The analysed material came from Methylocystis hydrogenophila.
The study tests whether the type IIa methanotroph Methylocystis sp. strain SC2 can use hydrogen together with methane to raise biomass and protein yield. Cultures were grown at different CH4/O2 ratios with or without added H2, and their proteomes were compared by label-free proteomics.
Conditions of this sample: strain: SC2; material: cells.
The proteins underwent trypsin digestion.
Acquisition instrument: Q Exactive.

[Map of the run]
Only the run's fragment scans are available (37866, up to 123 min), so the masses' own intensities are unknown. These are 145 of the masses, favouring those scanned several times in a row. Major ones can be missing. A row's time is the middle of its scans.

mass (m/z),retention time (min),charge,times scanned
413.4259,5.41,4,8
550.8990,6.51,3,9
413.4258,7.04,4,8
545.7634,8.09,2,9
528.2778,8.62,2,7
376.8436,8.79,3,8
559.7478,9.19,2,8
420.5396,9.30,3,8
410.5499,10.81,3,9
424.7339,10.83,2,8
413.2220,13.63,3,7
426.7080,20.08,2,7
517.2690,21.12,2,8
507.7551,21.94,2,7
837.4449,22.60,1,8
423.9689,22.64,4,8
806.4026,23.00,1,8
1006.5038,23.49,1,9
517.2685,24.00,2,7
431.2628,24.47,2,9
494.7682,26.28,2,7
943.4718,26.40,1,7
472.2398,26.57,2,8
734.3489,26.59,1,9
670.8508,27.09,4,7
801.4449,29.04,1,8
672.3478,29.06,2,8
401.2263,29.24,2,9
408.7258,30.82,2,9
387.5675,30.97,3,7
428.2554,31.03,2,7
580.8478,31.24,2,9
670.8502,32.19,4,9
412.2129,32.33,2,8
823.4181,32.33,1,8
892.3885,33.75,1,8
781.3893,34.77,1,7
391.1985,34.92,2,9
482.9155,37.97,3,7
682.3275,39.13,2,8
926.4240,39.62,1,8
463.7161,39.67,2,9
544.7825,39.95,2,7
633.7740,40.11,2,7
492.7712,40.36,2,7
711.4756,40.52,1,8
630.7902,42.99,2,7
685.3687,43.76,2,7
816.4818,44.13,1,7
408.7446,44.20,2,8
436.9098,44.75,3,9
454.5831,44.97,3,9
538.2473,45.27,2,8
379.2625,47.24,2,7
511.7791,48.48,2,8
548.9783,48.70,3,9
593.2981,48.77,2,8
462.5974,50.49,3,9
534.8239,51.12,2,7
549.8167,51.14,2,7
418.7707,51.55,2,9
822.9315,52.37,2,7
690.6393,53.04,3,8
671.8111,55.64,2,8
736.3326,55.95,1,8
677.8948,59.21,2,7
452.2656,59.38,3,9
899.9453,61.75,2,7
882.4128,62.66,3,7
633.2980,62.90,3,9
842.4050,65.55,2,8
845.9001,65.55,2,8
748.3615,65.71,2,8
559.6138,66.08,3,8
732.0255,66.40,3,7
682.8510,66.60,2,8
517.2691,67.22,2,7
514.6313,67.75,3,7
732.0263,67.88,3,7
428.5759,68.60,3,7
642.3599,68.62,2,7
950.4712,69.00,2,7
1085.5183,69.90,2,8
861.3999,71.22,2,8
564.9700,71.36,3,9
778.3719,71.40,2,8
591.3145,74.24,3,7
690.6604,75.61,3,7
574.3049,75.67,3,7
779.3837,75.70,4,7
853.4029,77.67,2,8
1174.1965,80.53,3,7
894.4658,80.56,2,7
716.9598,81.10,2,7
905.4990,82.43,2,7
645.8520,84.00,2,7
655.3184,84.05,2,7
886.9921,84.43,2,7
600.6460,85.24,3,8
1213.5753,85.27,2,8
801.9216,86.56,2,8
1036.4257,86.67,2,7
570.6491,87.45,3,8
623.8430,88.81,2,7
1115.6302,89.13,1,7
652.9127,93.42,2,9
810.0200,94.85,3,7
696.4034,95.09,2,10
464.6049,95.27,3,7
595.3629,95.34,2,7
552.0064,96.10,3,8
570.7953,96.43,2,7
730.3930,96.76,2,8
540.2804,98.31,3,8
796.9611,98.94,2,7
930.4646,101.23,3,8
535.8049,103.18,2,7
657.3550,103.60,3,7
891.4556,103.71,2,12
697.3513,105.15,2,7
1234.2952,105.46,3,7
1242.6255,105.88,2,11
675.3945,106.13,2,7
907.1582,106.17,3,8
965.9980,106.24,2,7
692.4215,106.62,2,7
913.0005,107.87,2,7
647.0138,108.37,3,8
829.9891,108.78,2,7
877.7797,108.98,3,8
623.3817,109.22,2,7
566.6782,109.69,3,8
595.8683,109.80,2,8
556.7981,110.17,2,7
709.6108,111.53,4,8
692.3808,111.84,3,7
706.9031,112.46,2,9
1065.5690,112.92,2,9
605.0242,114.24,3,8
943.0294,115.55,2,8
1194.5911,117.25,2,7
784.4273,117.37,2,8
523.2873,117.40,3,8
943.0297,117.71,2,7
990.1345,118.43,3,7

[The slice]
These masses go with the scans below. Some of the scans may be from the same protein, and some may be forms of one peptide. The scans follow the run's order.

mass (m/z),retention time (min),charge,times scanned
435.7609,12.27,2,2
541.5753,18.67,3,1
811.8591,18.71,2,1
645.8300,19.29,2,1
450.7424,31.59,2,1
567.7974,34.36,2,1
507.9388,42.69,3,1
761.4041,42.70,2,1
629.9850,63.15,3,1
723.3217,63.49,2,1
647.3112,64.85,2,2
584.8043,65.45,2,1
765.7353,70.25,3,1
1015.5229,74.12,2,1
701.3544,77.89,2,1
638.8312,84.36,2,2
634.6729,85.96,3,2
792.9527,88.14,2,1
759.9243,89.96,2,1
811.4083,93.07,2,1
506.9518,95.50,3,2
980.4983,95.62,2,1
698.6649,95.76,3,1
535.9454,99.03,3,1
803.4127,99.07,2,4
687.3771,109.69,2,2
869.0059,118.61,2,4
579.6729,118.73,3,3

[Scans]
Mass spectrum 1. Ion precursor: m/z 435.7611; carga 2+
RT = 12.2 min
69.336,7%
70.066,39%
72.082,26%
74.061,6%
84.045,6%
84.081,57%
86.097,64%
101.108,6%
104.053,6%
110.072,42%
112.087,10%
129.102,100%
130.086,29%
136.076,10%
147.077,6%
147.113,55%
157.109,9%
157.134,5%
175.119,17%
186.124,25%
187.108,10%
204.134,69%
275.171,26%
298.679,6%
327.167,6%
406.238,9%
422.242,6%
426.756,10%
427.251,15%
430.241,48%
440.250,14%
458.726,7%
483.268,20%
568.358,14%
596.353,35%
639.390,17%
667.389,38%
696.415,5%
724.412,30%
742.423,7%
Assignment: RPSAALAGK
Confidence: 0.98
Other possibilities: none close
Source protein: DUF3526 domain-containing protein (F7D13_08465, A0ABX6EHZ3, Methylocystis rosea)
Peaks accounted for: Imm-P (70.066); Imm-K-NH3 (84.081); Imm-L/I (86.097); Imm-K (101.108); Imm-R-NH3 (112.087); y1-H2O (129.102); y1-NH3 (130.086); y1 (147.113); y2-H2O (186.124); y2-NH3 (187.108); y2 (204.134); y3 (275.171); b6++ (298.679); internal PSAA (327.167); precursor-H2O++ (426.756); precursor-NH3++ (427.251); internal PSAAL (440.250); b5 (483.268); a6 (568.358); b6 (596.353); a7 (639.390); b7 (667.389); a8 (696.415); b8 (724.412)

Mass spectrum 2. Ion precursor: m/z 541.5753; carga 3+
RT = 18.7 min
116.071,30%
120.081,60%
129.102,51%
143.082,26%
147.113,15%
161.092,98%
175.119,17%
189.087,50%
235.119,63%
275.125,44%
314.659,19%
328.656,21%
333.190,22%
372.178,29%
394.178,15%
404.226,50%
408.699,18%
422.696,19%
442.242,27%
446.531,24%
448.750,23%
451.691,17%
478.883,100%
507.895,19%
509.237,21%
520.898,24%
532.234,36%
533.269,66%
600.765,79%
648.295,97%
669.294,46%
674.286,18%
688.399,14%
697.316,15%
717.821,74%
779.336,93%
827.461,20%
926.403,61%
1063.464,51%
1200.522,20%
Assignment: TSPHHHFMDEATGR
Confidence: 0.99
Other possibilities: none close
Source protein: Ferric uptake regulation protein (fur, A0A3G8M5U0, Methylocystis rosea)
Peaks accounted for: Imm-F (120.081); a2 (161.092); y1 (175.119); b2 (189.087); internal PH (235.119); internal HH (275.125); y3 (333.190); internal PHH (372.178); y4 (404.226); b7++ (422.696); y11+++ (446.531); y12+++ (478.883); y13+++ (507.895); internal PHHH (509.237); y9++ (532.234); y5 (533.269); y10++ (600.765); y6 (648.295); y11++ (669.294); b6 (697.316); y12++ (717.821); y7 (779.336); y8 (926.403); y9 (1063.464); y10 (1200.522)

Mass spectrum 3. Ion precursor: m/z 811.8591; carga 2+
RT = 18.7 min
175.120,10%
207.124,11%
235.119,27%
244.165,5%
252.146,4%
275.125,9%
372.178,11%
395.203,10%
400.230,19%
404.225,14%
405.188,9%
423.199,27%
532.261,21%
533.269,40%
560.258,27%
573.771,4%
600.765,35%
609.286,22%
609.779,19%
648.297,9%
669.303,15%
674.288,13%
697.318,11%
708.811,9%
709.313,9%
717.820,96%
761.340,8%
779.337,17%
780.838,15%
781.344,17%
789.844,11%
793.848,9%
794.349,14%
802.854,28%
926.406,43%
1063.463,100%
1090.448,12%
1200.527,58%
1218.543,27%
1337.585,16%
Same neutral mass as scan 2, in a different charge state and at about the same time. The peaks in common include that scan's y5, y6, y7, y8, y9, y10, y10++ and y12++.
Assignment: TSPHHHFMDEATGR
Confidence: 0.99
Other possibilities: none close
Source protein: Ferric uptake regulation protein (fur, A0A3G8M5U0, Methylocystis rosea)
Peaks accounted for: y1 (175.120); internal PH-CO (207.124); internal PH (235.119); internal HH (275.125); internal PHH (372.178); a4 (395.203); y4 (404.225); b4-H2O (405.188); b4 (423.199); a5 (532.261); y5 (533.269); b5 (560.258); y10++ (600.765); y6 (648.297); b6 (697.318); y12-H2O++ (708.811); y12-NH3++ (709.313); y12++ (717.820); y13++ (761.340); y7 (779.337); precursor-H2O++ (802.854); y8 (926.406); y9 (1063.463); b9 (1090.448); y10 (1200.527); y11 (1337.585)

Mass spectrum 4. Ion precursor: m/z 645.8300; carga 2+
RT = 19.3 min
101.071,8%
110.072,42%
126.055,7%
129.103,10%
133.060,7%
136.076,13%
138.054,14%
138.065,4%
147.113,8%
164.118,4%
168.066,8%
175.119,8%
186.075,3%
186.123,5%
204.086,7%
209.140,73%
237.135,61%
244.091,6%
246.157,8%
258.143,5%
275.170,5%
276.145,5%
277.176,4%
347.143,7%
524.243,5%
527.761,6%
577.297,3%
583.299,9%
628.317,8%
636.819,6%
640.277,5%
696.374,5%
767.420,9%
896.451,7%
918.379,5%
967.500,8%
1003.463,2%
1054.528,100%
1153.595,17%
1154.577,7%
Assignment: HVSAEALHAEAR
Confidence: 0.99
Other possibilities: none close
Source protein: Ferric uptake regulation protein (fur, A0A3G8M5U0, Methylocystis rosea)
Peaks accounted for: Imm-H (110.072); y1 (175.119); a2 (209.140); b2 (237.135); y2 (246.157); internal VSA (258.143); b5 (524.243); y10++ (527.761); y11++ (577.297); y5 (583.299); precursor-H2O++ (636.819); y6 (696.374); y7 (767.420); y8 (896.451); y9 (967.500); y10 (1054.528); y11 (1153.595)

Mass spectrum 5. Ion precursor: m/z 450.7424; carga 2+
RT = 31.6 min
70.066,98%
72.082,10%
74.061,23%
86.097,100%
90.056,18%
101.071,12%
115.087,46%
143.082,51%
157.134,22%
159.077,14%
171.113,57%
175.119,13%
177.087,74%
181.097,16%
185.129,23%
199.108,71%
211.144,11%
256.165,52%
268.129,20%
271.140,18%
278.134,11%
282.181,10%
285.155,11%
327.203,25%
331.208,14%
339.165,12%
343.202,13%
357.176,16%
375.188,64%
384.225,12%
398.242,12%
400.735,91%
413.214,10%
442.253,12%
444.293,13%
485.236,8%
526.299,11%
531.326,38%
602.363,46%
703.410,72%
Assignment: AALAAQPTSA
Confidence: 0.99
Other possibilities: none close
Source protein: DUF1269 domain-containing protein (EHO51_04960, A0A3G8M4A7, Methylocystis rosea)
Peaks accounted for: Imm-P (70.066); Imm-T (74.061); Imm-L/I (86.097); y1 (90.056); Imm-Q (101.071); a2 (115.087); b2 (143.082); internal AL-CO (157.134); y2-H2O (159.077); y2 (177.087); internal AL (185.129); b3 (256.165); internal AAQ (271.140); y3 (278.134); b4 (327.203); y4-H2O (357.176); y4 (375.188); internal LAAQ (384.225); b5 (398.242); y5-H2O (485.236); b6 (526.299)
Likely co-fragmented peptide: TPTASIGVR/2 at m/z 451.26, with y1 (175.119); b2 (199.108); y3 (331.208); y4 (444.293); y5 (531.326); y6 (602.363); y7 (703.410)

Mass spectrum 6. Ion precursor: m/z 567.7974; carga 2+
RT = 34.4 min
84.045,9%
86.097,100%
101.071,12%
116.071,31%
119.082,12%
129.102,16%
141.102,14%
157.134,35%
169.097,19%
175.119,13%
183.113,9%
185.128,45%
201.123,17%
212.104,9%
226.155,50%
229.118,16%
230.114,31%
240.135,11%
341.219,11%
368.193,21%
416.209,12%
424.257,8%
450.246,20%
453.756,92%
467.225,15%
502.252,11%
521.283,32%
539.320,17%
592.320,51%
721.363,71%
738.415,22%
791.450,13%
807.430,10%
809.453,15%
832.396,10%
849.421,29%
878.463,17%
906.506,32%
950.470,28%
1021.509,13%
Assignment: LATQEAAFQR
Confidence: 0.99
Other possibilities: none close
Source protein: DUF3526 domain-containing protein (F7D13_08465, A0ABX6EHZ3, Methylocystis rosea)
Peaks accounted for: Imm-E-H2O (84.045); Imm-L/I (86.097); Imm-Q (101.071); a2 (157.134); y1 (175.119); b2 (185.128); internal TQ-H2O (212.104); internal TQ (230.114); y7-H2O++ (416.209); y3 (450.246); y8-NH3++ (467.225); y9-H2O++ (502.252); y4 (521.283); y5 (592.320); y6 (721.363); y7-NH3 (832.396); y7 (849.421); y8 (950.470); y9 (1021.509)

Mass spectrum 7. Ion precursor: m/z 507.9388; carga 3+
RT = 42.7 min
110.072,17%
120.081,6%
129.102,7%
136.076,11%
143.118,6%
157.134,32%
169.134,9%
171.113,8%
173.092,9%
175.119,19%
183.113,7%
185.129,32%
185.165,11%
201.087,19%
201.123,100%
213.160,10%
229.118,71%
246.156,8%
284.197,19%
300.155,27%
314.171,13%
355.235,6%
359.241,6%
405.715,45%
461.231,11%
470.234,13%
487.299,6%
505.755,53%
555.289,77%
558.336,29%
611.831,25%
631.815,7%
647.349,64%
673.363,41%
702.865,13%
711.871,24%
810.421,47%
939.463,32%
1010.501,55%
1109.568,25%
Assignment: VEAIVAEHDAQLAR
Confidence: 0.99
Other possibilities: none close
Source protein: DUF3526 domain-containing protein (F7D13_08465, A0ABX6EHZ3, Methylocystis rosea)
Peaks accounted for: Imm-H (110.072); internal VA-CO (143.118); internal AI-CO (157.134); internal VA (171.113); internal EA-CO (173.092); y1 (175.119); internal AI (185.129); internal IV-CO (185.165); internal EA (201.087); a2 (201.123); internal IV (213.160); b2 (229.118); y2 (246.156); internal AIV (284.197); b3 (300.155); internal EAI (314.171); internal AIVA (355.235); y3 (359.241); y7++ (405.715); y8-H2O++ (461.231); y8++ (470.234); y4 (487.299); y9++ (505.755); y10++ (555.289); y5 (558.336); y11++ (611.831); y12++ (647.349); y6 (673.363); y13-H2O++ (702.865); y13++ (711.871); y7 (810.421); y8 (939.463); y9 (1010.501); y10 (1109.568)

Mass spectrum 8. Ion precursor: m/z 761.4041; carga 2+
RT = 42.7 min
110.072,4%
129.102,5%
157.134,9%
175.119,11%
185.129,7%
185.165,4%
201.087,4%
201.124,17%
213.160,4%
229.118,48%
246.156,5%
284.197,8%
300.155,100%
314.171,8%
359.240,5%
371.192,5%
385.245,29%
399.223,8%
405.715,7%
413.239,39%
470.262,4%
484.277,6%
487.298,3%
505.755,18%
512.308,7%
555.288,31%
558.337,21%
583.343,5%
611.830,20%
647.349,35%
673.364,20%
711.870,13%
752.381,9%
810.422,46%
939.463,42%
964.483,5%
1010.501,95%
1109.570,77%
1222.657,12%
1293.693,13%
The same neutral mass as scan 7, at another charge and at about the same time. Recurring here: that scan's y8, y9, y9++, y10, y10++, y11++, y12++ and y13++.
Assignment: VEAIVAEHDAQLAR
Confidence: 0.99
Other possibilities: none close
Source protein: DUF3526 domain-containing protein (F7D13_08465, A0ABX6EHZ3, Methylocystis rosea)
Peaks accounted for: Imm-H (110.072); internal AI-CO (157.134); y1 (175.119); internal AI (185.129); internal IV-CO (185.165); internal EA (201.087); a2 (201.124); internal IV (213.160); b2 (229.118); y2 (246.156); internal AIV (284.197); b3 (300.155); internal EAI (314.171); y3 (359.240); a4 (385.245); y7++ (405.715); b4 (413.239); y4 (487.298); y9++ (505.755); b5 (512.308); y10++ (555.288); y5 (558.337); b6 (583.343); y11++ (611.830); y12++ (647.349); y6 (673.364); y13++ (711.870); y7 (810.422); y8 (939.463); y9 (1010.501); y10 (1109.570); y11 (1222.657); y12 (1293.693)

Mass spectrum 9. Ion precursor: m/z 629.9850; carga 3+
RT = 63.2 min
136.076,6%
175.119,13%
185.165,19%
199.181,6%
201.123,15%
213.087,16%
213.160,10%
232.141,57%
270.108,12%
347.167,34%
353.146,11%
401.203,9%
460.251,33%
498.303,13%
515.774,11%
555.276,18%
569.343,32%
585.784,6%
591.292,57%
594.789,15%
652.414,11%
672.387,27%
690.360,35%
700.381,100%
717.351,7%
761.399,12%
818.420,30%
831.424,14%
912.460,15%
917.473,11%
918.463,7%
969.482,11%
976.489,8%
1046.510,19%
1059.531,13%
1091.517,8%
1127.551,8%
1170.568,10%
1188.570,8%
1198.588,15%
Assignment: no peptide assigned

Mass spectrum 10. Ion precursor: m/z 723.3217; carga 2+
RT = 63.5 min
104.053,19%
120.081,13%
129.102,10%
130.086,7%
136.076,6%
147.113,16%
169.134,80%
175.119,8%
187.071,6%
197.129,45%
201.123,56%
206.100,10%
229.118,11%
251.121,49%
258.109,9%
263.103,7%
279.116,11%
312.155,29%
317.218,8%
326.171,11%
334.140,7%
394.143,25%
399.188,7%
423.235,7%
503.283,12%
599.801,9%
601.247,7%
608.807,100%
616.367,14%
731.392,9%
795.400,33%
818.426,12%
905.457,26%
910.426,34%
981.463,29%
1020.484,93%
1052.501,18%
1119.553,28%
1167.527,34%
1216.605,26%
Assignment: MFDAADGSVEFTR
Confidence: 0.99
Other possibilities: none close
Source protein: Ferric uptake regulation protein (fur, A0A3G8M5U0, Methylocystis rosea)
Peaks accounted for: Imm-M (104.053); Imm-F (120.081); y1 (175.119); a2 (251.121); internal DAA (258.109); b2 (279.116); internal FDA (334.140); b3 (394.143); y3 (423.235); y7 (795.400); y8 (910.426); y9 (981.463); y10 (1052.501); y11 (1167.527)
Likely co-fragmented peptide: DLPVDSSDLGEAVK/2 at m/z 722.86, with y1 (147.113); b2 (229.118); y3 (317.218); b3 (326.171); y5 (503.283); y6 (616.367); y7 (731.392); y8 (818.426); y9 (905.457); y10 (1020.484); y11 (1119.553); y12 (1216.605)

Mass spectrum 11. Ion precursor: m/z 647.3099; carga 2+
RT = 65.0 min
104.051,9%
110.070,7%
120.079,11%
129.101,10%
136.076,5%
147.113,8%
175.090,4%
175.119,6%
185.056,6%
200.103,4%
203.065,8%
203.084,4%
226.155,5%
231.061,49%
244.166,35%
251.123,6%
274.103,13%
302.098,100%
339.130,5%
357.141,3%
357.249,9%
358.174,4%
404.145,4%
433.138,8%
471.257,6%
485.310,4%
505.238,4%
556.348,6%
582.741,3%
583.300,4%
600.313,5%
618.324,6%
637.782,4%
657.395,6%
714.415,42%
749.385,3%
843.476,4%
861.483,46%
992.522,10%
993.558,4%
Assignment: DDAMFGTAQLPK
Confidence: 0.99
Other possibilities: none close
Source protein: Serine--tRNA ligase (serS, A0A3G8M637, Methylocystis rosea)
Peaks accounted for: Imm-M (104.051); Imm-F (120.079); y1-H2O (129.101); y1 (147.113); internal AM-CO (175.090); internal AQ (200.103); a2 (203.065); internal AM (203.084); y2-H2O (226.155); b2 (231.061); y2 (244.166); a3 (274.103); b3 (302.098); y3 (357.249); internal GTAQ (358.174); b4 (433.138); y4 (485.310); y5 (556.348); y6 (657.395); y7 (714.415); y8-H2O (843.476); y8 (861.483); y9 (992.522)

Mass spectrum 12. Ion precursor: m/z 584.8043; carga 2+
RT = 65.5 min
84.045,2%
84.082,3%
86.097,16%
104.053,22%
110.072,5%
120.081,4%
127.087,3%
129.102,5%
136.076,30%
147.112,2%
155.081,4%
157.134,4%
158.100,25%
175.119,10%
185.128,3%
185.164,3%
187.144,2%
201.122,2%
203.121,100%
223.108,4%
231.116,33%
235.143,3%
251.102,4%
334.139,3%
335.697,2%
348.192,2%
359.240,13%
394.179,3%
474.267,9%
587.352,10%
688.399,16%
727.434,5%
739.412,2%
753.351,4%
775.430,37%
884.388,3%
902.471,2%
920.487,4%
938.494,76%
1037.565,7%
Assignment: MVYSTLDALR
Confidence: 0.99
Other possibilities: none close
Source protein: Hydrogenase maturation factor (hypD, A0A3G8MAW7, Methylocystis rosea)
Peaks accounted for: Imm-L/I (86.097); Imm-M (104.053); Imm-Y (136.076); internal AL-CO (157.134); y1 (175.119); internal AL (185.128); a2 (203.121); internal YS-CO (223.108); b2 (231.116); internal YS (251.102); y6-H2O++ (335.697); y3 (359.240); b3 (394.179); y4 (474.267); y5 (587.352); y6 (688.399); y7 (775.430); y8-H2O (920.487); y8 (938.494); y9 (1037.565)

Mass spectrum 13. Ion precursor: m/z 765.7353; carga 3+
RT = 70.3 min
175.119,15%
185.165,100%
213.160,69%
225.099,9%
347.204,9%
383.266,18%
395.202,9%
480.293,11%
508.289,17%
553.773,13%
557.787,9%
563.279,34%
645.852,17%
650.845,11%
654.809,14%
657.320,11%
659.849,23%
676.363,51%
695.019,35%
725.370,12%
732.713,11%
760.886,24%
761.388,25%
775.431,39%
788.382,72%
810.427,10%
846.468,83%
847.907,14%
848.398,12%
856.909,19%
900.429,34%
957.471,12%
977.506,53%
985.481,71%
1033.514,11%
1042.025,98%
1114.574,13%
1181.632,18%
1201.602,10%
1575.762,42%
Assignment: VILGLSHPNYSHMAVLSEATR
Confidence: 0.99
Other possibilities: none close
Source protein: DUF3501 family protein (F7D13_15800, A0ABX6ELH6, Methylocystis rosea)
Peaks accounted for: y1 (175.119); a2 (185.165); b2 (213.160); internal SH (225.099); y3 (347.204); b4 (383.266); internal GLSH (395.202); y10++ (557.787); y5 (563.279); b12-H2O++ (650.845); y18+++ (657.320); b12++ (659.849); y6 (676.363); y19+++ (695.019); b13++ (725.370); y20+++ (732.713); b14++ (760.886); b14++ isotope (761.388); y7 (775.431); y14++ (788.382); b15++ (810.427); y8 (846.468); y15-H2O++ (847.907); y15-NH3++ (848.398); y15++ (856.909); y16++ (900.429); y9 (977.506); y18++ (985.481); y19-NH3++ (1033.514); y19++ (1042.025); y10 (1114.574); b11 (1181.632); y11 (1201.602); y14 (1575.762)

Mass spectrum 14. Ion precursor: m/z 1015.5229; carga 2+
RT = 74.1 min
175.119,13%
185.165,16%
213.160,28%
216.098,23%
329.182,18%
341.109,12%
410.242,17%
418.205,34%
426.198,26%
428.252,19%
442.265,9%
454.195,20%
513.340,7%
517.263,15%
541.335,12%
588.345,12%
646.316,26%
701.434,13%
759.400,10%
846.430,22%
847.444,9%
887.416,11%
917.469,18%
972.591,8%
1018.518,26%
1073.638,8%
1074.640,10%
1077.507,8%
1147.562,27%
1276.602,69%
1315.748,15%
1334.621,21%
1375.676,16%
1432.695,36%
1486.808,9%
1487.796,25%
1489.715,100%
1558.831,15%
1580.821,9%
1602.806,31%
Assignment: VLSQLGGVEETASIEVGGER
Confidence: 0.99
Other possibilities: none close
Source protein: DUF3501 family protein (F7D13_15800, A0ABX6ELH6, Methylocystis rosea)
Peaks accounted for: y1 (175.119); a2 (185.165); b2 (213.160); internal SQ (216.098); internal LSQ (329.182); b4-H2O (410.242); y4 (418.205); b4 (428.252); internal LSQL (442.265); a5 (513.340); b5 (541.335); y6 (646.316); y7 (759.400); y8 (846.430); y9 (917.469); y10 (1018.518); y11 (1147.562); y12 (1276.602); y13 (1375.676); y14 (1432.695); y15 (1489.715); y16 (1602.806)

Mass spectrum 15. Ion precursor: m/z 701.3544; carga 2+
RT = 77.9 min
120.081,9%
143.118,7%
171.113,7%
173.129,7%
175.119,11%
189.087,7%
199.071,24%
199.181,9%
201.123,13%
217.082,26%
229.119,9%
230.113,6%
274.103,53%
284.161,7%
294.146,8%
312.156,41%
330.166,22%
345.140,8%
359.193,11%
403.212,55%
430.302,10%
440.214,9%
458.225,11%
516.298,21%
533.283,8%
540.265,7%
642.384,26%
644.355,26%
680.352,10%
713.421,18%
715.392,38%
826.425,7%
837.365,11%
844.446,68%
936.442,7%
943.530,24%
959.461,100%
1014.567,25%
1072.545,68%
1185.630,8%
Assignment: ESILDEAQLPMR
Confidence: 0.99
Other possibilities: none close
Source protein: Serine--tRNA ligase (serS, A0A3G8M637, Methylocystis rosea)
Peaks accounted for: internal SI-CO (173.129); y1 (175.119); a2 (189.087); b2-H2O (199.071); internal SI (201.123); b2 (217.082); internal LD (229.119); b3-H2O (312.156); b3 (330.166); y3 (403.212); y4 (516.298); b5-H2O (540.265); y5 (644.355); y6 (715.392); y7-H2O (826.425); y8 (959.461); y9 (1072.545); y10 (1185.630)
Likely co-fragmented peptide: TGDIAVMAPDGLIK/2 at m/z 700.88, with b3 (274.103); y4 (430.302); b5 (458.225); y6 (642.384); y7 (713.421); y9 (943.530); y10 (1014.567)

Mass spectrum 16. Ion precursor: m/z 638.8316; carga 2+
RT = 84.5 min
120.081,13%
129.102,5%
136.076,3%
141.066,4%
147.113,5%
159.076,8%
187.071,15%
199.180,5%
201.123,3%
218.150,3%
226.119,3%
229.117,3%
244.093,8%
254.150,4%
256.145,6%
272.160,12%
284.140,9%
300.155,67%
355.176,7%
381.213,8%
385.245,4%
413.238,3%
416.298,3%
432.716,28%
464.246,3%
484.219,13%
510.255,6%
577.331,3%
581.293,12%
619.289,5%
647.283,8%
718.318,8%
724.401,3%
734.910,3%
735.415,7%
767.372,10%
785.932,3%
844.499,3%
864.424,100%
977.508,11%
Assignment: ADILPWAEYAK
Confidence: 0.99
Other possibilities: none close
Source protein: DUF3501 family protein (F7D13_15800, A0ABX6ELH6, Methylocystis rosea)
Peaks accounted for: y1-H2O (129.102); Imm-Y (136.076); y1 (147.113); a2 (159.076); b2 (187.071); y2-NH3 (201.123); y2 (218.150); internal DI (229.117); internal PW-CO (256.145); a3 (272.160); internal PW (284.140); b3 (300.155); internal PWA (355.176); y3 (381.213); a4 (385.245); b4 (413.238); y7++ (432.716); internal PWAE (484.219); y4 (510.255); y5 (581.293); internal PWAEY (647.283); internal PWAEYA (718.318); y6 (767.372); y7 (864.424); y8 (977.508)

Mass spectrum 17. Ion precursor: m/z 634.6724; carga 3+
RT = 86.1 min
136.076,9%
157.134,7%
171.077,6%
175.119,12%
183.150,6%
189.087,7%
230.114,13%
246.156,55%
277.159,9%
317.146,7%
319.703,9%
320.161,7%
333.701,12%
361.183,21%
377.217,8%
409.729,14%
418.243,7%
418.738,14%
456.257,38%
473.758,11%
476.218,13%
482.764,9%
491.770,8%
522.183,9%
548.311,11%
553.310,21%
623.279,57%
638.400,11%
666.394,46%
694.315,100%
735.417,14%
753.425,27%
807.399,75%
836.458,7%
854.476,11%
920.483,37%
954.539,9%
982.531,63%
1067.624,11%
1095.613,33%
Assignment: RGLEPISTQLLAFDDAR
Confidence: 0.50
Other possibilities: RGLEPLSTQLLAFDDAR, probability 0.50
The sequence fits with Ile and with Leu.
Source protein: Serine--tRNA ligase (serS, A0A3G8M637, Methylocystis rosea)
Peaks accounted for, assuming the first: internal ST-H2O (171.077); y1 (175.119); internal ST (189.087); internal TQ (230.114); y2 (246.156); b5++ (277.159); internal STQ (317.146); b6++ (333.701); y3 (361.183); b7++ (377.217); b8-H2O++ (418.738); b4 (456.257); b9-H2O++ (482.764); b9++ (491.770); b10++ (548.311); b5 (553.310); y5 (623.279); a6 (638.400); b6 (666.394); y6 (694.315); b7-H2O (735.417); b7 (753.425); y7 (807.399); b8-H2O (836.458); b8 (854.476); y8 (920.483); a9 (954.539); b9 (982.531); a10 (1067.624); b10 (1095.613)

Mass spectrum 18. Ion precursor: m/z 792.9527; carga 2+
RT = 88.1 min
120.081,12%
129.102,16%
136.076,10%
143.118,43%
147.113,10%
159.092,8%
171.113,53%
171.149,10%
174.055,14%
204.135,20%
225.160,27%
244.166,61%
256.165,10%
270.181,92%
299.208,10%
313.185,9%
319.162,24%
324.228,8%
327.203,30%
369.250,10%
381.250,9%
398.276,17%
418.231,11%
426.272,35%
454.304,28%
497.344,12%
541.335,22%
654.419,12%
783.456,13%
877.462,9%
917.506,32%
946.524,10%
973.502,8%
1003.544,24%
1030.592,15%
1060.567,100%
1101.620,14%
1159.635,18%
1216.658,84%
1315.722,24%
Assignment: GLVVGVGGYELSPIPK
Confidence: 0.99
Other possibilities: none close
Source protein: VWA domain-containing protein (F7D13_08070, A0ABX6EHZ1, Methylocystis rosea)
Peaks accounted for: y1-H2O (129.102); Imm-Y (136.076); a2 (143.118); y1 (147.113); b2 (171.113); y2 (244.166); internal VVG (256.165); b3 (270.181); internal VGVG (313.185); b4 (369.250); a5 (398.276); b5 (426.272); y4 (454.304); y5 (541.335); y6 (654.419); y7 (783.456); y8 (946.524); y9 (1003.544); y10 (1060.567); y11 (1159.635); y12 (1216.658); y13 (1315.722)

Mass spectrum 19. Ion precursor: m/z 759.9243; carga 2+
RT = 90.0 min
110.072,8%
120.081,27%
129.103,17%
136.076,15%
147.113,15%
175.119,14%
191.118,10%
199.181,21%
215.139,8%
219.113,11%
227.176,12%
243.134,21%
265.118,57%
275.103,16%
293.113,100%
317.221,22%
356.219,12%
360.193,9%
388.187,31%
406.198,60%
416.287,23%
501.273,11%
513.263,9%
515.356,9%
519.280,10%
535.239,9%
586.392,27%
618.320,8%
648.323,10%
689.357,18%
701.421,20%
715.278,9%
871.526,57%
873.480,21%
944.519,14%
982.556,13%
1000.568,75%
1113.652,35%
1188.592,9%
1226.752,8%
Assignment: EYLIELGDAVVAVK
Confidence: 0.99
Other possibilities: none close
Source protein: DUF1269 domain-containing protein (EHO51_04960, A0A3G8M4A7, Methylocystis rosea)
Peaks accounted for: y1-H2O (129.103); Imm-Y (136.076); y1 (147.113); internal LI-CO (199.181); internal IE-CO (215.139); internal LI (227.176); internal IE (243.134); a2 (265.118); b2-H2O (275.103); b2 (293.113); y3 (317.221); internal LIE (356.219); b3-H2O (388.187); b3 (406.198); y4 (416.287); b4-H2O (501.273); y5 (515.356); b4 (519.280); y6 (586.392); b5 (648.323); y7 (701.421); y9 (871.526); y10-H2O (982.556); y10 (1000.568); y11 (1113.652)

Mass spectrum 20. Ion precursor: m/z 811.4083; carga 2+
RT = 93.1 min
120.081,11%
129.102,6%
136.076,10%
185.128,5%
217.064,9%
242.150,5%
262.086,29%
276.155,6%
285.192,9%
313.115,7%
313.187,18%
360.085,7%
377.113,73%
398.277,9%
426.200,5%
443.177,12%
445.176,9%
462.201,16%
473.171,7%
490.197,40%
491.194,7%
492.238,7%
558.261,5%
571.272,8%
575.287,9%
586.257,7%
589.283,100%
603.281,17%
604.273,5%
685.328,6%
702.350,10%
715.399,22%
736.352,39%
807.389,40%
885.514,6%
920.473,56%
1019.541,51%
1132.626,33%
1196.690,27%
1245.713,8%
Assignment: M[Oxidation]NDLLVIAFPSEEK
Confidence: 0.99
Other possibilities: none close
Source protein: DUF1269 domain-containing protein (EHO51_04960, A0A3G8M4A7, Methylocystis rosea)
Peaks accounted for: Imm-F (120.081); y1-H2O (129.102); internal IA (185.128); b2 (262.086); y2 (276.155); b3-CH4SO (313.115); b3-NH3 (360.085); b3 (377.113); b4-CH4SO (426.200); internal PSEE (443.177); a4 (462.201); b4-NH3 (473.171); b4 (490.197); y5-H2O (571.272); a5 (575.287); b5-NH3 (586.257); y5 (589.283); b5 (603.281); b6-NH3 (685.328); b6 (702.350); y6 (736.352); y7 (807.389); y8 (920.473); y9 (1019.541); y10 (1132.626); y11 (1245.713)

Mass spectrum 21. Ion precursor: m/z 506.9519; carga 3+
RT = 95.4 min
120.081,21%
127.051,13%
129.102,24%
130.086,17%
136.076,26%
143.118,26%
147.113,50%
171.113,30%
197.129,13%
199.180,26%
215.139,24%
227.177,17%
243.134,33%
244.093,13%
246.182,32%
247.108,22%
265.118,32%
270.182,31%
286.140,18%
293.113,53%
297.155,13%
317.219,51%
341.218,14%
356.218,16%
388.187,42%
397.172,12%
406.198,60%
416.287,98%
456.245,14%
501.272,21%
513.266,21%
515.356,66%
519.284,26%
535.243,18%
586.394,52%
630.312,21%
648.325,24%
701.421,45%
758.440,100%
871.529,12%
The same neutral mass as scan 19, at another charge, but 5 min later. The peaks in common include that scan's b5, y1, y3, y4, y5, y6, y7 and y9.
Assignment: EYLIELGDAVVAVK
Confidence: 0.99
Other possibilities: none close
Source protein: DUF1269 domain-containing protein (EHO51_04960, A0A3G8M4A7, Methylocystis rosea)
Peaks accounted for: y1-H2O (129.102); y1-NH3 (130.086); Imm-Y (136.076); internal LG-CO (143.118); y1 (147.113); internal LG (171.113); internal LI-CO (199.180); internal IE-CO (215.139); internal LI (227.177); internal IE (243.134); internal GDA (244.093); y2 (246.182); a2 (265.118); internal AVV (270.182); internal LGD (286.140); b2 (293.113); y3 (317.219); internal AVVA (341.218); internal LIE (356.218); b3-H2O (388.187); b3 (406.198); y4 (416.287); y5 (515.356); b4 (519.284); y6 (586.394); b5-H2O (630.312); b5 (648.325); y7 (701.421); y8 (758.440); y9 (871.529)

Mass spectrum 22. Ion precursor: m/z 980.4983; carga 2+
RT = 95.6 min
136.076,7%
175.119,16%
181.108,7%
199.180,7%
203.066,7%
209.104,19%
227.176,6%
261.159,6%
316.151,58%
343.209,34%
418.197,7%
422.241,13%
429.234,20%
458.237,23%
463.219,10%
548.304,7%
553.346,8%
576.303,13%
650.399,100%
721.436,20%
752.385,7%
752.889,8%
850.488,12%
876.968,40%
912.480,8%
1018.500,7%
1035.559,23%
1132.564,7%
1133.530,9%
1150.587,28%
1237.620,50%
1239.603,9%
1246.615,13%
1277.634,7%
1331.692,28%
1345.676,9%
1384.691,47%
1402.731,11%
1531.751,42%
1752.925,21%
Assignment: SDLLFFSDGQEAPPLPAR
Confidence: 0.90
Other possibilities: none close
Source protein: VWA domain-containing protein (F7D13_08070, A0ABX6EHZ1, Methylocystis rosea)
Peaks accounted for: y1 (175.119); internal LL-CO (199.180); b2 (203.066); internal LL (227.176); internal LF (261.159); b3 (316.151); y3 (343.209); b4 (429.234); a5 (548.304); y5 (553.346); b5 (576.303); y6 (650.399); y7 (721.436); y10 (1035.559); y11 (1150.587); y12 (1237.620); y13 (1384.691); y14 (1531.751)

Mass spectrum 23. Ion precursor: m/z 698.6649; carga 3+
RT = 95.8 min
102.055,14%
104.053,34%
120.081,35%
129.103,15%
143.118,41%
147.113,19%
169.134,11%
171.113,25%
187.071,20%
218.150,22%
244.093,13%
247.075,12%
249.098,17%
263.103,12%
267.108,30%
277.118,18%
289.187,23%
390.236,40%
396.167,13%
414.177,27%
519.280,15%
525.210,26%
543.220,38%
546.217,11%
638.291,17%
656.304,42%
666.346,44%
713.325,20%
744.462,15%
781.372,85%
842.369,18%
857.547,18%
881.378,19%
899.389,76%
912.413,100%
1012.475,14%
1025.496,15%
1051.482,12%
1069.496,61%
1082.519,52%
Assignment: EHFEIGEGLGLMDFETAAK
Confidence: 0.99
Other possibilities: none close
Source protein: Serine--tRNA ligase (serS, A0A3G8M637, Methylocystis rosea)
Peaks accounted for: a1 (102.055); Imm-M (104.053); Imm-F (120.081); y1-H2O (129.103); internal IG-CO (143.118); y1 (147.113); internal IG (171.113); internal GE (187.071); y2 (218.150); internal GEG (244.093); internal MD (247.075); b2-H2O (249.098); internal DF (263.103); b2 (267.108); internal FE (277.118); y3 (289.187); y4 (390.236); b3-H2O (396.167); b3 (414.177); y5 (519.280); b4-H2O (525.210); b4 (543.220); b5-H2O (638.291); b5 (656.304); y6 (666.346); b6 (713.325); y7 (781.372); b7 (842.369); b8-H2O (881.378); b8 (899.389); y8 (912.413); b9 (1012.475); y9 (1025.496); b10-H2O (1051.482); b10 (1069.496); y10 (1082.519)

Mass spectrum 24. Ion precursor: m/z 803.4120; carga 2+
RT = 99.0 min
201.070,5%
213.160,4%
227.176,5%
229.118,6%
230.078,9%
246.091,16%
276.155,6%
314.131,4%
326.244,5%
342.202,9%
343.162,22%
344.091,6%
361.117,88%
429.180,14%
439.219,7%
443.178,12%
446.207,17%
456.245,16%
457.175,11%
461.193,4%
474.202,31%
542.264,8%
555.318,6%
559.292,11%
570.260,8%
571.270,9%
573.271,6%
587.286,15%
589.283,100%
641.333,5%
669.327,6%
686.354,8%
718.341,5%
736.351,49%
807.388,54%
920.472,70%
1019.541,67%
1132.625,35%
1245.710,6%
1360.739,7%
Relative to scan 20, the neutral mass is about 15.99 Da lighter. Shared peaks include scan 20's y2, y5, y6, y7, y8, y9, y10 and y11. Moved by the same mass: scan 20's b2 to 246.091, b3 to 361.117, b4 to 474.202, b5 to 587.286, b6 to 686.354.
Assignment: MNDLLVIAFPSEEK
Confidence: 0.98
Other possibilities: none close
Source protein: DUF1269 domain-containing protein (EHO51_04960, A0A3G8M4A7, Methylocystis rosea)
Peaks accounted for: internal LV (213.160); internal LL (227.176); internal DL (229.118); internal ND (230.078); b2 (246.091); y2 (276.155); internal LLV (326.244); internal DLL (342.202); internal NDL (343.162); b3-NH3 (344.091); b3 (361.117); internal PSEE (443.178); a4 (446.207); internal NDLL (456.245); b4-NH3 (457.175); b4 (474.202); a5 (559.292); b5-NH3 (570.260); y5-H2O (571.270); b5 (587.286); y5 (589.283); b6-NH3 (669.327); b6 (686.354); y6-H2O (718.341); y6 (736.351); y7 (807.388); y8 (920.472); y9 (1019.541); y10 (1132.625); y11 (1245.710); y12 (1360.739)

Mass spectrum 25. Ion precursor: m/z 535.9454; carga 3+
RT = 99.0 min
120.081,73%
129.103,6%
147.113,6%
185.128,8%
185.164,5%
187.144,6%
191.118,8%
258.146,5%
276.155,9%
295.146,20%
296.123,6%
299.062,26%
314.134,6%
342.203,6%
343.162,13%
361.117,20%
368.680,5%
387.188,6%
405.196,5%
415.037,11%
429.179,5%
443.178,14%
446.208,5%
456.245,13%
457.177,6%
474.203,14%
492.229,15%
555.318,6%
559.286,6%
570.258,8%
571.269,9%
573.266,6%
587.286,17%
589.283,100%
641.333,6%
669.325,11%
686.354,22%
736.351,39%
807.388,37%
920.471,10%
Same neutral mass as scan 24, in a different charge state and at about the same time. Shared peaks include that scan's b4, b5, b6, y2, y5, y6, y7 and y8.
Assignment: MNDLLVIAFPSEEK
Confidence: 0.99
Other possibilities: none close
Source protein: DUF1269 domain-containing protein (EHO51_04960, A0A3G8M4A7, Methylocystis rosea)
Peaks accounted for: Imm-F (120.081); y1-H2O (129.103); y1 (147.113); internal IA (185.128); y2-H2O (258.146); y2 (276.155); y5++ (295.146); internal PSE-H2O (296.123); internal PSE (314.134); internal DLL (342.203); internal NDL (343.162); b3 (361.117); y6++ (368.680); y3-H2O (387.188); y3 (405.196); internal PSEE (443.178); a4 (446.208); internal NDLL (456.245); b4-NH3 (457.177); b4 (474.203); y4 (492.229); b5-NH3 (570.258); y5-H2O (571.269); b5 (587.286); y5 (589.283); b6-NH3 (669.325); b6 (686.354); y6 (736.351); y7 (807.388); y8 (920.471)

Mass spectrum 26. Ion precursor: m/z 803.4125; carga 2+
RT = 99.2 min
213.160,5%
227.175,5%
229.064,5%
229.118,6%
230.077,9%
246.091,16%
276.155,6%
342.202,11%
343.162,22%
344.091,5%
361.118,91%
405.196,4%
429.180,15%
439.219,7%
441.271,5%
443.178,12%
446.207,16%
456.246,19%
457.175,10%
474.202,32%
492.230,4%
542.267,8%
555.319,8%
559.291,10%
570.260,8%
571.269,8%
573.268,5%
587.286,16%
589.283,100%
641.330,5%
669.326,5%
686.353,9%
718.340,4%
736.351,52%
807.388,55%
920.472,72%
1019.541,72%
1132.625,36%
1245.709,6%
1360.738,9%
The same precursor as scan 24 and at about the same time. Recurring here: scan 24's y5, y6, y7, y8, y9, y10, y11 and y12.
Assignment: MNDLLVIAFPSEEK
Confidence: 0.98
Other possibilities: none close
Source protein: DUF1269 domain-containing protein (EHO51_04960, A0A3G8M4A7, Methylocystis rosea)
Peaks accounted for: internal LV (213.160); internal LL (227.175); b2-NH3 (229.064); internal DL (229.118); internal ND (230.077); b2 (246.091); y2 (276.155); internal DLL (342.202); internal NDL (343.162); b3-NH3 (344.091); b3 (361.118); y3 (405.196); internal DLLV (441.271); internal PSEE (443.178); a4 (446.207); internal NDLL (456.246); b4-NH3 (457.175); b4 (474.202); y4 (492.230); a5 (559.291); b5-NH3 (570.260); y5-H2O (571.269); b5 (587.286); y5 (589.283); b6-NH3 (669.326); b6 (686.353); y6-H2O (718.340); y6 (736.351); y7 (807.388); y8 (920.472); y9 (1019.541); y10 (1132.625); y11 (1245.709); y12 (1360.738)

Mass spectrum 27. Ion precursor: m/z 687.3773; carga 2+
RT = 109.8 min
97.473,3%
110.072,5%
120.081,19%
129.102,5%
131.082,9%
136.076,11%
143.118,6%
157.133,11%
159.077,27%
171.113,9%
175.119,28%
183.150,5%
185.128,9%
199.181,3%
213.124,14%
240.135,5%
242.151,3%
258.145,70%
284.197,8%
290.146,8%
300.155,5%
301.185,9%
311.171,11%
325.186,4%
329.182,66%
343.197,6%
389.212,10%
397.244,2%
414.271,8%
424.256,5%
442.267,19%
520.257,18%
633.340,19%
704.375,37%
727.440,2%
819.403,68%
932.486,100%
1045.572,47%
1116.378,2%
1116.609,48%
Assignment: no confident match

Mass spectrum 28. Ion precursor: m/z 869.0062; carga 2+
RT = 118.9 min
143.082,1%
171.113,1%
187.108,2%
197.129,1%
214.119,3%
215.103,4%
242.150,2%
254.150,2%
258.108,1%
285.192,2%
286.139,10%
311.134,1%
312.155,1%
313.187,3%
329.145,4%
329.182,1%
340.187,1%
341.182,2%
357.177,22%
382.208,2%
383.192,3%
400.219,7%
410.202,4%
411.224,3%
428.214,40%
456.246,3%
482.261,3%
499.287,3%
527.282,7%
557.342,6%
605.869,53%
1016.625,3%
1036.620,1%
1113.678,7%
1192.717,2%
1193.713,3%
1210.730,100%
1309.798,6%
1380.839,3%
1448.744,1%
Assignment: DVAAAVPPGGAALFLLVR
Confidence: 0.90
Other possibilities: none close
Source protein: DUF1269 domain-containing protein (EHO51_04960, A0A3G8M4A7, Methylocystis rosea)
Peaks accounted for: internal AA (143.082); internal VA (171.113); a2 (187.108); internal VP (197.129); internal AAA (214.119); b2 (215.103); internal VAA (242.150); b3 (286.139); internal VAAA (313.187); a4 (329.182); b4 (357.177); a5 (400.219); b5-H2O (410.202); b5 (428.214); a6 (499.287); b6 (527.282); y11++ (557.342); y12++ (605.869); y10 (1016.625); y11 (1113.678); y12-NH3 (1193.713); y12 (1210.730); y13 (1309.798); y14 (1380.839)

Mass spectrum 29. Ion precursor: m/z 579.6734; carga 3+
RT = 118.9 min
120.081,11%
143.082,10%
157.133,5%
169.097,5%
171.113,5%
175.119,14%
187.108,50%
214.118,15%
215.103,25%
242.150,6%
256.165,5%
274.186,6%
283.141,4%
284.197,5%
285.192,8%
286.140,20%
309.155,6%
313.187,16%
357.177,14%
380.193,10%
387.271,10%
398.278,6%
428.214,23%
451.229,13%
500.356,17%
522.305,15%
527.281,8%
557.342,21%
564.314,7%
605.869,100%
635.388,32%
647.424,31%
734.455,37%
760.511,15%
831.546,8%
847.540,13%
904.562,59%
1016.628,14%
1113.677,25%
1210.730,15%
Same neutral mass as scan 28, in a different charge state and at about the same time. Shared peaks include scan 28's b4, b5, b6, y10, y11, y11++, y12 and y12++.
Assignment: DVAAAVPPGGAALFLLVR
Confidence: 0.99
Other possibilities: none close
Source protein: DUF1269 domain-containing protein (EHO51_04960, A0A3G8M4A7, Methylocystis rosea)
Peaks accounted for: Imm-F (120.081); internal AA (143.082); internal VA (171.113); y1 (175.119); a2 (187.108); internal AAA (214.118); b2 (215.103); internal VAA (242.150); internal AAL (256.165); y2 (274.186); internal PGGA (283.141); b3 (286.140); internal PPGG (309.155); internal VAAA (313.187); b4 (357.177); internal PPGGA (380.193); y3 (387.271); b5 (428.214); internal PPGGAA (451.229); y4 (500.356); b6 (527.281); y11++ (557.342); y12++ (605.869); y5 (647.424); y6 (760.511); y7 (831.546); y10 (1016.628); y11 (1113.677); y12 (1210.730)

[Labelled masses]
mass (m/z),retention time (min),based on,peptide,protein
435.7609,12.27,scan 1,RPSAALAGK,DUF3526 domain-containing protein (A0ABX6EHZ3)
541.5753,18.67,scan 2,TSPHHHFMDEATGR,fur
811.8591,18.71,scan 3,TSPHHHFMDEATGR,fur
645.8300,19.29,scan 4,HVSAEALHAEAR,fur
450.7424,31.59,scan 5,AALAAQPTSA,DUF1269 domain-containing protein (A0A3G8M4A7)
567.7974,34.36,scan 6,LATQEAAFQR,DUF3526 domain-containing protein (A0ABX6EHZ3)
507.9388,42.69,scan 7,VEAIVAEHDAQLAR,DUF3526 domain-containing protein (A0ABX6EHZ3)
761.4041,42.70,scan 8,VEAIVAEHDAQLAR,DUF3526 domain-containing protein (A0ABX6EHZ3)
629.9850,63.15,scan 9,not assigned,-
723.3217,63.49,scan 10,MFDAADGSVEFTR,fur
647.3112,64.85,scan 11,DDAMFGTAQLPK,serS
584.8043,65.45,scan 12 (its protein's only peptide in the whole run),MVYSTLDALR,hypD (rests on one peptide)
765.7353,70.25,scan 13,VILGLSHPNYSHMAVLSEATR,DUF3501 family protein (A0ABX6ELH6)
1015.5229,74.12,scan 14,VLSQLGGVEETASIEVGGER,DUF3501 family protein (A0ABX6ELH6)
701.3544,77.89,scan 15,ESILDEAQLPMR,serS
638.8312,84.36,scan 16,ADILPWAEYAK,DUF3501 family protein (A0ABX6ELH6)
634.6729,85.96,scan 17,RGLEPISTQLLAFDDAR (I or L uncertain),serS
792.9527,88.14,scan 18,GLVVGVGGYELSPIPK,VWA domain-containing protein (A0ABX6EHZ1)
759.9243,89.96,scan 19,EYLIELGDAVVAVK,DUF1269 domain-containing protein (A0A3G8M4A7)
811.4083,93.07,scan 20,M[Oxidation]NDLLVIAFPSEEK,DUF1269 domain-containing protein (A0A3G8M4A7)
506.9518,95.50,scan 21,EYLIELGDAVVAVK,DUF1269 domain-containing protein (A0A3G8M4A7)
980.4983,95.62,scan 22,SDLLFFSDGQEAPPLPAR,VWA domain-containing protein (A0ABX6EHZ1)
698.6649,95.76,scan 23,EHFEIGEGLGLMDFETAAK,serS
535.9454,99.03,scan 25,MNDLLVIAFPSEEK,DUF1269 domain-containing protein (A0A3G8M4A7)
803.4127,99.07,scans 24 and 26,MNDLLVIAFPSEEK,DUF1269 domain-containing protein (A0A3G8M4A7)
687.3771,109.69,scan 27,not assigned,-
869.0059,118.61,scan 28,DVAAAVPPGGAALFLLVR,DUF1269 domain-containing protein (A0A3G8M4A7)
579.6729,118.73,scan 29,DVAAAVPPGGAALFLLVR,DUF1269 domain-containing protein (A0A3G8M4A7)

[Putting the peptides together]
- Scans 1, 6, 7 and 8: 3 peptides of DUF3526 domain-containing protein (F7D13_08465, A0ABX6EHZ3, Methylocystis rosea). These scans cover residues 204-212 and 356-379 of its 492 residues.
- Scans 2, 3, 4 and 10: 3 peptides of Ferric uptake regulation protein (fur, A0A3G8M5U0, Methylocystis rosea). These scans cover residues 59-70 and 110-136 of its 160 residues.
- Scans 5, 19, 20, 21, 24, 25, 26, 28 and 29: 4 peptides of DUF1269 domain-containing protein (EHO51_04960, A0A3G8M4A7, Methylocystis rosea). These scans cover residues 1-14, 28-41, 106-123 and 156-165 of its 165 residues.
- Scans 11, 15, 17 and 23: 4 peptides of Serine--tRNA ligase (serS, A0A3G8M637, Methylocystis rosea). These scans cover residues 21-37, 140-158, 203-214 and 279-290 of its 461 residues.
- Scans 13, 14 and 16: 3 peptides of DUF3501 family protein (F7D13_15800, A0ABX6ELH6, Methylocystis rosea). These scans cover residues 10-20, 106-125 and 168-188 of its 196 residues.
- Scans 18 and 22: 2 peptides of VWA domain-containing protein (F7D13_08070, A0ABX6EHZ1, Methylocystis rosea). These scans cover residues 144-161 and 175-190 of its 334 residues.